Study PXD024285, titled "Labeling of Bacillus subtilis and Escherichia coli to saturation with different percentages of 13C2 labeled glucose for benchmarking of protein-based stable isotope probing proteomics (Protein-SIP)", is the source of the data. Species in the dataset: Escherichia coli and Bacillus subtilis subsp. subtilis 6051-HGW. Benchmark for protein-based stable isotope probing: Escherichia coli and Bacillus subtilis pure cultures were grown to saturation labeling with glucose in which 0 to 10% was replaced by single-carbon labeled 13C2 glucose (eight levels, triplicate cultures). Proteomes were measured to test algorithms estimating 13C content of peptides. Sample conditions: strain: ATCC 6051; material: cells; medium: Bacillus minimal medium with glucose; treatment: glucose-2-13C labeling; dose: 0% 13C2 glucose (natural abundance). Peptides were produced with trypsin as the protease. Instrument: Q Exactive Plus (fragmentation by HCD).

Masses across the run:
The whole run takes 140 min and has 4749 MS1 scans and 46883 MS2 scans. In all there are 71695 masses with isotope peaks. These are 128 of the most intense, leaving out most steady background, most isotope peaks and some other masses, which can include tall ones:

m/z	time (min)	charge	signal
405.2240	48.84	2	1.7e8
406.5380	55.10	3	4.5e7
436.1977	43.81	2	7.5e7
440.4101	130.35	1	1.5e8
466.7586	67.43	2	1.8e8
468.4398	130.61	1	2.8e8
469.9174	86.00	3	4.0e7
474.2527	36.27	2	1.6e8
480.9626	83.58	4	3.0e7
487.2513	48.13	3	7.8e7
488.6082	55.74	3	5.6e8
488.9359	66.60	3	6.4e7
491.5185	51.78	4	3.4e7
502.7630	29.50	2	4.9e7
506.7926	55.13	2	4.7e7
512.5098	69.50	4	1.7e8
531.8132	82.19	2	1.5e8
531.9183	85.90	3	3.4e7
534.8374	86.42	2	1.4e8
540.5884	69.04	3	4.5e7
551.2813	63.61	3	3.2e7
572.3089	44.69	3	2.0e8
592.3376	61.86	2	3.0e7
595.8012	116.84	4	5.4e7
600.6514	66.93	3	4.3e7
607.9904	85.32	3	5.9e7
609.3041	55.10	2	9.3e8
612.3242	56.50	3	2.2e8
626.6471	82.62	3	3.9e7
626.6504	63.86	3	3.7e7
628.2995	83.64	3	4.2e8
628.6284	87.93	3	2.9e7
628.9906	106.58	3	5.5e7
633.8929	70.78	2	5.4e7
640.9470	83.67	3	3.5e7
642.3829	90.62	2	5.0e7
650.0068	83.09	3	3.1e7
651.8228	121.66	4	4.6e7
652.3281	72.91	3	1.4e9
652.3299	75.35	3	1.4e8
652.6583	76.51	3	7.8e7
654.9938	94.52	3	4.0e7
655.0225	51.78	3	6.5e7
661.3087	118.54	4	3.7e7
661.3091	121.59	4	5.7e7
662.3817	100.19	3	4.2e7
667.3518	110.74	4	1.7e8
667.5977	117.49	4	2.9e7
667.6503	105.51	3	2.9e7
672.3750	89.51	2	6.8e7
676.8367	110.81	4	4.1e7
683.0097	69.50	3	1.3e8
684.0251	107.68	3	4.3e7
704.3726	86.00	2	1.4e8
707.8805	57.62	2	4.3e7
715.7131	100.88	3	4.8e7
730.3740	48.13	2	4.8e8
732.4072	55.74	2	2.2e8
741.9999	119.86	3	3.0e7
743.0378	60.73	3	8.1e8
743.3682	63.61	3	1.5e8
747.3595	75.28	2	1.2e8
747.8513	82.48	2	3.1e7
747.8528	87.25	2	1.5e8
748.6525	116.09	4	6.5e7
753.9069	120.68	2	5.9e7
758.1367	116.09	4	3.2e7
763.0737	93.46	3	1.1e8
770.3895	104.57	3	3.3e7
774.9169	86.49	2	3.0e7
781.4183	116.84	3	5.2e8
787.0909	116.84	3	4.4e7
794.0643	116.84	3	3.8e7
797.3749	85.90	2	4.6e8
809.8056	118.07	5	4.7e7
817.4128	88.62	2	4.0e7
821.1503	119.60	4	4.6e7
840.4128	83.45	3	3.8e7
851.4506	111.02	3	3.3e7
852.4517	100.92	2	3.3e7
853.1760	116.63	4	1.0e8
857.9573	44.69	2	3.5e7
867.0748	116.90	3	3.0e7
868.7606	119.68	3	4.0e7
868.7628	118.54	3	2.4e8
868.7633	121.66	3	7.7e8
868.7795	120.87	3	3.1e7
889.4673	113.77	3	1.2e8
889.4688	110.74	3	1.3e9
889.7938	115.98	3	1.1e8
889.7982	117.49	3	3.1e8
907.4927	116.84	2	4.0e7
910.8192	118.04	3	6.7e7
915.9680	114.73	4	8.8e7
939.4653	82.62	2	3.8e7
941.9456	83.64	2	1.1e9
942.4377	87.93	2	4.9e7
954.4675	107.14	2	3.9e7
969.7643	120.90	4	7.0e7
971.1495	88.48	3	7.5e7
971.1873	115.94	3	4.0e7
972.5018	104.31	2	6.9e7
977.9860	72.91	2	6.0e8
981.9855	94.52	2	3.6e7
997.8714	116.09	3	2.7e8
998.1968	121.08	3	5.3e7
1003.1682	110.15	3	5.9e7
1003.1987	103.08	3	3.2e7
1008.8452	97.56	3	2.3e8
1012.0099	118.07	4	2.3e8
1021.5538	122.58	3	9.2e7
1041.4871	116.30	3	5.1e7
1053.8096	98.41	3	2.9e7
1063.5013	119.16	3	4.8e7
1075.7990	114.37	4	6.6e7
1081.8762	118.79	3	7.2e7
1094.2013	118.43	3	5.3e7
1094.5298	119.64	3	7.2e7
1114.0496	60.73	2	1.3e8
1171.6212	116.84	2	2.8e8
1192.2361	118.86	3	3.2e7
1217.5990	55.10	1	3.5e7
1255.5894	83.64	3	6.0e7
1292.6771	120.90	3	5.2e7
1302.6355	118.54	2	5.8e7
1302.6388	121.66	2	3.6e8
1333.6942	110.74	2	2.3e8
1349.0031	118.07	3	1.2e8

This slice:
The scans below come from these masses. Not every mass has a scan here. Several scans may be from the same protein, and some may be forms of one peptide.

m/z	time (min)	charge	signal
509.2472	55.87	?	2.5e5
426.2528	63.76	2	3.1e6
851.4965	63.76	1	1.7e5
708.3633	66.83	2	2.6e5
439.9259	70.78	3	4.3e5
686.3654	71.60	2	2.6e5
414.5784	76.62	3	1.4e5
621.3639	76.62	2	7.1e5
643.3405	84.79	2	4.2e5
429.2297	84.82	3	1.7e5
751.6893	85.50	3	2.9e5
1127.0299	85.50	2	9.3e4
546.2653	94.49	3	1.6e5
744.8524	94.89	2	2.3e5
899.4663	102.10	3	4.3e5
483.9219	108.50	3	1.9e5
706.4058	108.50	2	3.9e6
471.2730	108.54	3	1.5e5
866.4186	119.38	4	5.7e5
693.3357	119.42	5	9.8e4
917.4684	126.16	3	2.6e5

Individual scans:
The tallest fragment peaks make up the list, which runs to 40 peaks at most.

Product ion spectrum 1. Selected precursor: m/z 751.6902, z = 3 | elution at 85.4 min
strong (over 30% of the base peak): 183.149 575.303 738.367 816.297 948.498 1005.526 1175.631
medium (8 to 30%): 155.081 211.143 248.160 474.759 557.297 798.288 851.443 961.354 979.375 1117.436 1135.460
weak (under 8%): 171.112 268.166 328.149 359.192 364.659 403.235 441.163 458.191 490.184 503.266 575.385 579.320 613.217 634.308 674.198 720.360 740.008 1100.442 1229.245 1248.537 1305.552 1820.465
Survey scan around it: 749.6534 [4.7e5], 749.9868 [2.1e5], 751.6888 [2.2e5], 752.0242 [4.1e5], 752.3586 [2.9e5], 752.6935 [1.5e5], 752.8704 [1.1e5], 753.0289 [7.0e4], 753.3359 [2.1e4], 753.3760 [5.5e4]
Labelled peaks:
y2: 248.16
y5: 575.30
y6: 738.37
y7: 851.44
y8: 948.50
y8(2+): 474.76
y9: 1005.53
y9(2+): 503.27
y11: 1175.63
b4: 458.19
b8: 816.30
b9: 979.38
b11: 1135.46
b12: 1248.54
b13: 1305.55
y3-18: 359.19
y5-18: 557.30
y6-18: 720.36
y11-18(2+): 579.32
b4-17: 441.16
b6-17: 613.22
b8-18: 798.29
b9-18: 961.35
b11-18: 1117.44
internal GP: 155.08
internal GL: 171.11
internal PI-28: 183.15
internal PI: 211.14
internal LGP: 268.17
internal PTE: 328.15
First choice: QAEEDGADYVGLGPIYPTETK
How sure: favoured, 65%
Also possible: QAEEDGADYVGIGPIYPTETK (outside chance, 30%)
These differ only by I and L, which have the same mass.
Protein: Thiamine-phosphate synthase (thiE, P39594)

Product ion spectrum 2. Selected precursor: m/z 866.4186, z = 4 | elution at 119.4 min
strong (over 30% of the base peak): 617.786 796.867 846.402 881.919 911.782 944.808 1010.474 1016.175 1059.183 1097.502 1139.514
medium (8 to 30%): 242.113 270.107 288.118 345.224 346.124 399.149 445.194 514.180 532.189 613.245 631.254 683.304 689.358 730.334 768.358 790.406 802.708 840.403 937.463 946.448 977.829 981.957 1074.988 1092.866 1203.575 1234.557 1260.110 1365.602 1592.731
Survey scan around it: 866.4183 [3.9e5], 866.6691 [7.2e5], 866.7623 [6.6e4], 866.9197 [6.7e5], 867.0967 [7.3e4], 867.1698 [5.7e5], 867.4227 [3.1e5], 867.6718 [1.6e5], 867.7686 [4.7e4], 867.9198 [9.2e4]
Labelled peaks:
y3: 345.22
y7: 689.36
y8: 790.41
y9: 937.46
y10: 1097.50
y11: 1234.56
y11(2+): 617.79
y12: 1365.60
y12(2+): 683.30
y14(2+): 768.36
y15: 1592.73
y15(2+): 796.87
y16(2+): 846.40
y17(2+): 881.92
y18(2+): 946.45
y19(2+): 981.96
y20(2+): 1010.47
y21(2+): 1074.99
y22(2+): 1139.51
y23(2+): 1203.58
y23(3+): 802.71
y24(2+): 1260.11
y24(3+): 840.40
y26(3+): 911.78
y27(3+): 944.81
y28(3+): 977.83
y29(3+): 1016.18
y30(3+): 1059.18
y31(3+): 1092.87
b3: 288.12
b5: 532.19
b6: 631.25
b7: 730.33
b3-18: 270.11
b4-18: 399.15
b5-18: 514.18
b6-18: 613.25
internal TED: 346.12
internal TEDV: 445.19
First choice: DATEDVVTILKEEGAEAVGGIMHC(cam)FTGSAEVAR
How sure: secure, 99%
Also possible: none close
Protein: Uncharacterized metal-dependent hydrolase YabD (yabD, P37545)

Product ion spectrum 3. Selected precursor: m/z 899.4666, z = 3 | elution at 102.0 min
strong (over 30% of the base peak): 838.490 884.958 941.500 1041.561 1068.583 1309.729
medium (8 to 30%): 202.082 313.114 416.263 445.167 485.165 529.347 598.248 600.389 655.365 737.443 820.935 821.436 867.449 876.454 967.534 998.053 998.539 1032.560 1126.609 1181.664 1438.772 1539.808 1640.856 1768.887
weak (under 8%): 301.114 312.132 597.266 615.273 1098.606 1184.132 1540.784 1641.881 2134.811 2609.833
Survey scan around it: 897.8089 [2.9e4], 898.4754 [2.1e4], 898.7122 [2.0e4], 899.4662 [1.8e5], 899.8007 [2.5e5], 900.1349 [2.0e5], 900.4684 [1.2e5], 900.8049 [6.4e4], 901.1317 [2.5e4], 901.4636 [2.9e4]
Labelled peaks:
y3: 416.26
y4: 529.35
y5: 600.39
y6: 737.44
y7: 838.49
y8: 967.53
y9: 1068.58
y10: 1181.66
y12: 1309.73
y12(2+): 655.37
y13: 1438.77
y14: 1539.81
y15: 1640.86
y15(2+): 820.94
y16(2+): 884.96
y17(2+): 941.50
y18(2+): 998.05
y19(2+): 1041.56
y21(2+): 1126.61
y22(2+): 1184.13
b2: 202.08
b4: 445.17
b6: 615.27
y16-17(2+): 876.45
y19-18(2+): 1032.56
b3-18: 312.13
b3-17: 313.11
b5-17: 485.17
b6-18: 597.27
b6-17: 598.25
internal QDG: 301.11
y15(2+) 13C: 821.44
First choice: NSQDGISLIQTTEGALTETHAILQR
How sure: favoured, 75%
Also possible: none close

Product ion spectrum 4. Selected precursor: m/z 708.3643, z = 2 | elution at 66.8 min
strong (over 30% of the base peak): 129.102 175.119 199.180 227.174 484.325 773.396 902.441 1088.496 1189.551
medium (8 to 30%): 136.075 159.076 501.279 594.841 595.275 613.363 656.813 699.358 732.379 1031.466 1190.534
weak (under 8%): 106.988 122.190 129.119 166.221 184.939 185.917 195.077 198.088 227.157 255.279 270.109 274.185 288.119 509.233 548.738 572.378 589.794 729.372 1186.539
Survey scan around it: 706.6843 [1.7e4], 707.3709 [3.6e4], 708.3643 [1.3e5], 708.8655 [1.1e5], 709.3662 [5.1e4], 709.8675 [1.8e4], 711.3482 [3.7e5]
Labelled peaks:
y1: 175.12
y4: 484.33
y5: 613.36
y6: 773.40
y7: 902.44
y8: 1031.47
y9: 1088.50
y10: 1189.55
y10(2+): 595.28
b2: 227.17
a2: 199.18
precursor-18(2+): 699.36
internal TG: 159.08
internal TGE-18: 270.11
internal TGE: 288.12
First choice: LLTGEEC(cam)EPVLR
How sure: secure, 99%
Also possible: none close
Protein: Sulfur carrier protein ThiS adenylyltransferase (thiF, O31619)

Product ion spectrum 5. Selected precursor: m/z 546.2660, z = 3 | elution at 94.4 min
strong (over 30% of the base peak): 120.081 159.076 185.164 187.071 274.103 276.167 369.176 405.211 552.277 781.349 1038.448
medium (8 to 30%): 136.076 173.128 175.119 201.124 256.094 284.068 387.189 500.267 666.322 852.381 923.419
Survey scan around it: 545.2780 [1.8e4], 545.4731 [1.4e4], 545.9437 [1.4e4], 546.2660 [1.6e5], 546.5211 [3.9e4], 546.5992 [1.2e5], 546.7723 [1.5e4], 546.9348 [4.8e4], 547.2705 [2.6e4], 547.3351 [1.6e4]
Labelled peaks:
y1: 175.12
y2: 276.17
y3: 405.21
y4: 552.28
y5: 666.32
y6: 781.35
y7: 852.38
y8: 923.42
y9: 1038.45
b2: 187.07
b3: 274.10
b4: 387.19
b5: 500.27
b3-18: 256.09
b4-18: 369.18
a2: 159.08
internal SI-28: 173.13
internal SI: 201.12
immonium F: 120.08
First choice: DASIIVDAADNFETR
How sure: secure, 99%
Also possible: none close
Protein: Sulfur carrier protein ThiS adenylyltransferase (thiF, O31619)

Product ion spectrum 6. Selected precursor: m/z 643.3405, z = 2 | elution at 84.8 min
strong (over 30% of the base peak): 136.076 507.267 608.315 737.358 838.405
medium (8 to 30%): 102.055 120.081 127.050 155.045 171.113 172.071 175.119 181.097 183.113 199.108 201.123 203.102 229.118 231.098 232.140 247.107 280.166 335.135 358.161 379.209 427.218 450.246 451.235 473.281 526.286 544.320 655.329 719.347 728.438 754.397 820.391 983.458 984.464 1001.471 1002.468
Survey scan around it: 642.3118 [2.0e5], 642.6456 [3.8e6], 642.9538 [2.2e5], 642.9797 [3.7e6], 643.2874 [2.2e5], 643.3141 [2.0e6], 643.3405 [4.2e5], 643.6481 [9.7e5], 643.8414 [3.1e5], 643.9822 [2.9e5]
Labelled peaks:
y1: 175.12
y4: 473.28
y5: 544.32
y7: 728.44
a1: 102.06
First choice: EADLEALAGQLR
How sure: probable, 90%
Also possible: none close
Protein: Sulfur carrier protein ThiS adenylyltransferase (thiF, O31619)
Probably co-isolated: GNPTVEVEVYTETGAFGR, charge 3, m/z 642.65; its peaks: b2 172.07, y2 232.14, y3 379.21, y4 450.25, y5 507.27, y6 608.32, y7 737.36, y8 838.41, y9 1001.47

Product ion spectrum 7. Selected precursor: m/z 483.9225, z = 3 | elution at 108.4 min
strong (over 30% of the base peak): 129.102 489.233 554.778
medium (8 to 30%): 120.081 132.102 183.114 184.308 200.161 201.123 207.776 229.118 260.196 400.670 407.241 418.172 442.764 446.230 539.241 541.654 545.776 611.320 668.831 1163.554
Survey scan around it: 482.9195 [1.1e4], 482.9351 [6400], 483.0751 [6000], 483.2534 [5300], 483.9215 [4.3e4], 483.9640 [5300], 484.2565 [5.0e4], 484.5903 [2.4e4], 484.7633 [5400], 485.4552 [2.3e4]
Labelled peaks:
y1: 132.10
y2: 260.20
y10(2+): 554.78
y11(2+): 611.32
y12(2+): 668.83
b2: 229.12
y10-18(2+): 545.78
a2: 201.12
First choice: LDLPSGVDIEIKL and a calcium ion in place of two protons (+37.947 Da), position not fixed by the fragments
How sure: uncertain, 40%
Also possible: none close
Protein: Small ribosomal subunit protein uS10 (rpsJ, P21471), if the peptide is right

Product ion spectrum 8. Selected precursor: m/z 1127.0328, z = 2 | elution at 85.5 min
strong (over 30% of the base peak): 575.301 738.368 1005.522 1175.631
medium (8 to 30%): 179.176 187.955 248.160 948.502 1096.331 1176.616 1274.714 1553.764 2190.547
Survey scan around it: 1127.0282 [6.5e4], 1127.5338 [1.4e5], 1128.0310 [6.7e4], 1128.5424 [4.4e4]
Labelled peaks:
y2: 248.16
y5: 575.30
y6: 738.37
y8: 948.50
y9: 1005.52
y11: 1175.63
First choice: QAEEDGADYVGLGPIYPTETK
How sure: uncertain, 60%
Also possible: QAEEDGADYVGIGPIYPTETK (outside chance, 30%)
These differ only by I and L, which have the same mass.
Protein: Thiamine-phosphate synthase (thiE, P39594)

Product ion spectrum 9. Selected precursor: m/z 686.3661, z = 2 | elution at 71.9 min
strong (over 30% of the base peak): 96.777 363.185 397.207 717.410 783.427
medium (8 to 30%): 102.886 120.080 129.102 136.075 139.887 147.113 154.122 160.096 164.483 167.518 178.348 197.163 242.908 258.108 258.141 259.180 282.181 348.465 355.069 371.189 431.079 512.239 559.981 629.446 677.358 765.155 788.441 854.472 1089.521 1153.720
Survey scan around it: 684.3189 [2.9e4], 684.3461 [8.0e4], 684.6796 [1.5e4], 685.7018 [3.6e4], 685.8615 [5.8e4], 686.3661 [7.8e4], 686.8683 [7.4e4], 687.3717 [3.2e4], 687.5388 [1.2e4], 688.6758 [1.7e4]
Labelled peaks:
y1: 147.11
y8: 783.43
y9: 854.47
b2: 258.11
b3: 371.19
y1-18: 129.10
y2-17: 258.14
precursor-18(2+): 677.36
internal API: 282.18
immonium F: 120.08
First choice: QELFAPIGPSGQK
How sure: favoured, 80%
Also possible: none close
Protein: Sulfur carrier protein ThiS adenylyltransferase (thiF, O31619), if the peptide is right

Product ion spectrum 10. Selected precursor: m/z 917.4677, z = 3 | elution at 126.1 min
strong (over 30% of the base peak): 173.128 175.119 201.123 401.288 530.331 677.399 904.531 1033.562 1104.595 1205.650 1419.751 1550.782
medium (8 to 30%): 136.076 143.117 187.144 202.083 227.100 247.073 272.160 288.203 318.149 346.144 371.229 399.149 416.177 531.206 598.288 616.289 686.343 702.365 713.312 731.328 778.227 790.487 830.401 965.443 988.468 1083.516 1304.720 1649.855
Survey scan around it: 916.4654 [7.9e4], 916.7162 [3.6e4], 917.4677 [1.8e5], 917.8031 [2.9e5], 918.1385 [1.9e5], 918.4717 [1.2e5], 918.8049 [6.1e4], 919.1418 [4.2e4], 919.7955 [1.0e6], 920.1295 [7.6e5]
Labelled peaks:
y1: 175.12
y2: 288.20
y3: 401.29
y4: 530.33
y5: 677.40
y6: 790.49
y7: 904.53
y8: 1033.56
y9: 1104.60
y10: 1205.65
y11: 1304.72
y12: 1419.75
y13: 1550.78
y14: 1649.86
b2: 201.12
b6: 616.29
b7: 731.33
b8: 830.40
b10: 988.47
b6-18: 598.29
b7-18: 713.31
b11-18: 1083.52
a2: 173.13
internal NS: 202.08
internal MD: 247.07
internal TGL: 272.16
internal VMD: 346.14
internal VTGL: 371.23
internal NSDV: 416.18
First choice: SINSDVDVTGLVMDVTAENIFELIR
How sure: secure, 99%
Also possible: none close
Protein: Sulfur carrier protein ThiS adenylyltransferase (thiF, O31619)

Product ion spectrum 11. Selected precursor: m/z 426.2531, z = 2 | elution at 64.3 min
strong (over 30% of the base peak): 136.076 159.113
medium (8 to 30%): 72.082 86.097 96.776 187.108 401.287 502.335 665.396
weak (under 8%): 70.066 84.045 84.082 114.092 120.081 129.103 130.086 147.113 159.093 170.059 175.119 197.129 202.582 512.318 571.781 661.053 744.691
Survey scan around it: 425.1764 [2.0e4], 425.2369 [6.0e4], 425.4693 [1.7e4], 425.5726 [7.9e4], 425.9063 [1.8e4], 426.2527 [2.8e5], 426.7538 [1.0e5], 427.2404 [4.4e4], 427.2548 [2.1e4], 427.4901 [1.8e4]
Labelled peaks:
y1: 175.12
y3: 401.29
y4: 502.34
y5: 665.40
b2: 187.11
a2: 159.11
immonium V: 72.08
immonium L/I: 86.10
immonium Y: 136.08
First choice: SVYTILR
How sure: probable, 95%
Also possible: none close
Protein: Small ribosomal subunit protein uS10 (rpsJ, P21471)

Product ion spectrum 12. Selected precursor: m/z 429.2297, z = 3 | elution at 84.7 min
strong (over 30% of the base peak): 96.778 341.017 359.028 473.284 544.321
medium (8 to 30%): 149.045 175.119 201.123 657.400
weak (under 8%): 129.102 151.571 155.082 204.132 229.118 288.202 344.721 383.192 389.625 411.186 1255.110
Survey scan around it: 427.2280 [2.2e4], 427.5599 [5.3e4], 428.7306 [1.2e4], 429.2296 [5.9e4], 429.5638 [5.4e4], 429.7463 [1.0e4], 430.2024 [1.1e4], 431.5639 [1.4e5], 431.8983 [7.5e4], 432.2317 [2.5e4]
The same neutral mass as scan 6, at another charge and at about the same time. Recurring here: scan 6's y1, y4 and y5.
Labelled peaks:
y1: 175.12
y2: 288.20
y4: 473.28
y5: 544.32
y6: 657.40
b4-18: 411.19
First choice: EADLEALAGQLR
How sure: probable, 90%
Also possible: none close
Protein: Sulfur carrier protein ThiS adenylyltransferase (thiF, O31619)

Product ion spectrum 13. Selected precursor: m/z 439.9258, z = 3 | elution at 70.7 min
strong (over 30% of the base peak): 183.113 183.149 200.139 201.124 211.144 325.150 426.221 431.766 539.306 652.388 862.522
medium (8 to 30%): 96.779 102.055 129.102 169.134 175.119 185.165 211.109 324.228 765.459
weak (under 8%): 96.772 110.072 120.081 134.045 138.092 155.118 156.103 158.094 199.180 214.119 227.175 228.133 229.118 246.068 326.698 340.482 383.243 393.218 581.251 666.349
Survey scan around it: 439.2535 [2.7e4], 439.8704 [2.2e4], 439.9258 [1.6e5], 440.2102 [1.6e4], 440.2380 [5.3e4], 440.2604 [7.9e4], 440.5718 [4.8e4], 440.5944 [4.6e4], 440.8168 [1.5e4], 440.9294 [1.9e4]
Labelled peaks:
y1: 175.12
y3: 426.22
y4: 539.31
y5: 652.39
y5(2+): 326.70
y6(2+): 383.24
y7: 862.52
y7(2+): 431.77
b2: 229.12
y1-17: 158.09
b2-18: 211.11
b3-18: 325.15
a1: 102.06
a2: 201.12
internal LP-28: 183.15
internal II-28: 199.18
internal NL-28: 200.14
internal LP: 211.14
internal VN: 214.12
internal II: 227.18
internal NL: 228.13
internal LPI: 324.23
immonium H: 110.07
First choice: EVNLPIIIHNR
How sure: secure, 99%
Also possible: none close
Protein: Uncharacterized metal-dependent hydrolase YabD (yabD, P37545)

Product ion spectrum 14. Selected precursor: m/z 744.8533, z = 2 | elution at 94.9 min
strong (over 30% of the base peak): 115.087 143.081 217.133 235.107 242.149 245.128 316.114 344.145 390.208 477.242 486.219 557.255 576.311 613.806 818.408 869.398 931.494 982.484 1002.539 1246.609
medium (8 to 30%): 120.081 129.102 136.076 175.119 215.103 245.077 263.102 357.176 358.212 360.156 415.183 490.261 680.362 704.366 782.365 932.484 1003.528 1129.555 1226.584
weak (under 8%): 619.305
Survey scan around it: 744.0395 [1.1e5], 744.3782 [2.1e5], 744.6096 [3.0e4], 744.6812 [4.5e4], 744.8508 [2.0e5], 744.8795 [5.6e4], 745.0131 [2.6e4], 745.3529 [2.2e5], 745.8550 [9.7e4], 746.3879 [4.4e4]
Labelled peaks:
y4: 490.26
y5: 619.31
y6: 782.37
y7: 869.40
y8: 982.48
y9: 1129.56
y10(2+): 613.81
b2: 263.10
b3: 360.16
y1-18: 129.10
y3-18: 358.21
a2: 235.11
immonium F: 120.08
immonium Y: 136.08
First choice: DFPFLSYENQTK
How sure: secure, 99%
Also possible: none close
Protein: Sulfur carrier protein ThiS adenylyltransferase (thiF, O31619)

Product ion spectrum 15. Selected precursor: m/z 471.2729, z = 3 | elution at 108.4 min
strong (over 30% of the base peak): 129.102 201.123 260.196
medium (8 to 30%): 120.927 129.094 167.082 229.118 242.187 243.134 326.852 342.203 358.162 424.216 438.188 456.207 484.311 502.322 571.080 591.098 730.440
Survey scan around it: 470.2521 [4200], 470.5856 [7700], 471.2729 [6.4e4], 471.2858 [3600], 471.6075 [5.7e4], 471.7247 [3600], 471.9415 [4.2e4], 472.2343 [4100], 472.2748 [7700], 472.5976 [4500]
Labelled peaks:
y2: 260.20
y4: 502.32
y6: 730.44
b2: 229.12
b3: 342.20
y2-18: 242.19
y4-18: 484.31
a2: 201.12
internal IE: 243.13
internal DIE: 358.16
internal PSGVD: 456.21
First choice: LDLPSGVDIEIKL
How sure: probable, 90%
Also possible: none close
Protein: Small ribosomal subunit protein uS10 (rpsJ, P21471)

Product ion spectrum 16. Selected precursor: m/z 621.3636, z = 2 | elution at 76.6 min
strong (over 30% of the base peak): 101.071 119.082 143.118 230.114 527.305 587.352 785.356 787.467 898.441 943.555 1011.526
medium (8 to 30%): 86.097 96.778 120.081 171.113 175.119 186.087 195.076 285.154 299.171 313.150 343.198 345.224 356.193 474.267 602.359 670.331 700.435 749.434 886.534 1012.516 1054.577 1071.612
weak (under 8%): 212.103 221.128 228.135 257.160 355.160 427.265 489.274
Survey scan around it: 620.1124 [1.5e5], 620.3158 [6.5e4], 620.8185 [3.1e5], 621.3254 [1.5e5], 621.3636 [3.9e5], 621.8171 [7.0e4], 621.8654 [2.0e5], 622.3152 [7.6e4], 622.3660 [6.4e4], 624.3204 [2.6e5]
Labelled peaks:
y1: 175.12
y3: 345.22
y4: 474.27
y5: 587.35
y6: 700.44
y7: 787.47
y8: 886.53
y9: 943.56
y10: 1071.61
b2: 171.11
b3: 299.17
b4: 356.19
y2-17: 257.16
y10-18(2+): 527.31
a2: 143.12
internal QG: 186.09
internal VQ: 228.14
internal VQG: 285.15
immonium L/I: 86.10
immonium Q: 101.07
First choice: AVQGVSLIEAVR
How sure: secure, 99%
Also possible: none close
Protein: Thiamine-phosphate synthase (thiE, P39594)

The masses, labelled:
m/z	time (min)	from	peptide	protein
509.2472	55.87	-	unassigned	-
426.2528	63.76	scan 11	SVYTILR	rpsJ
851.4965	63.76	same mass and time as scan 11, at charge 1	SVYTILR	rpsJ
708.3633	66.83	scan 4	LLTGEEC(cam)EPVLR	thiF
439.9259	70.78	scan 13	EVNLPIIIHNR	yabD
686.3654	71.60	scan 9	QELFAPIGPSGQK (uncertain)	thiF, if the peptide is right
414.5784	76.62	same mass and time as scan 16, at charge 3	AVQGVSLIEAVR	thiE
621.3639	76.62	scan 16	AVQGVSLIEAVR	thiE
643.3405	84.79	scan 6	EADLEALAGQLR	thiF
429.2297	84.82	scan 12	EADLEALAGQLR	thiF
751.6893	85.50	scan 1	QAEEDGADYVGLGPIYPTETK (I or L uncertain)	thiE
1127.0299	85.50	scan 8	QAEEDGADYVGLGPIYPTETK (I or L uncertain)	thiE
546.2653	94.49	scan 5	DASIIVDAADNFETR	thiF
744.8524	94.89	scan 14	DFPFLSYENQTK	thiF
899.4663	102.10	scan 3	NSQDGISLIQTTEGALTETHAILQR (uncertain)	-
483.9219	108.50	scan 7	LDLPSGVDIEIKL with a calcium ion in place of two protons (+37.947 Da); the site is not settled (only a guess)	rpsJ, if the peptide is right
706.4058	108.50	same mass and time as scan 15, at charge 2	LDLPSGVDIEIKL	rpsJ
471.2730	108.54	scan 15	LDLPSGVDIEIKL	rpsJ
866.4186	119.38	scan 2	DATEDVVTILKEEGAEAVGGIMHC(cam)FTGSAEVAR	yabD
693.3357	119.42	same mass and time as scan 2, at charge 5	DATEDVVTILKEEGAEAVGGIMHC(cam)FTGSAEVAR	yabD
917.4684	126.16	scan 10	SINSDVDVTGLVMDVTAENIFELIR	thiF

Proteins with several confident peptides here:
- Scans 1, 8 and 16: 2 peptides of Thiamine-phosphate synthase (thiE, P39594). These scans cover residues 126-146 and 151-162 of its 222 residues.
- Scans 2 and 13: 2 peptides of Uncharacterized metal-dependent hydrolase YabD (yabD, P37545). These scans cover residues 120-163 of its 255 residues.
- Scans 4, 5, 6, 10, 12 and 14: 5 peptides of Sulfur carrier protein ThiS adenylyltransferase (thiF, O31619). These scans cover residues 91-130, 205-216, 245-256 and 275-286 of its 336 residues. Scan 9 may belong here too.
- Scans 11 and 15: 2 peptides of Small ribosomal subunit protein uS10 (rpsJ, P21471). These scans cover residues 47-53 and 90-102 of its 102 residues. Scan 7 may belong here too.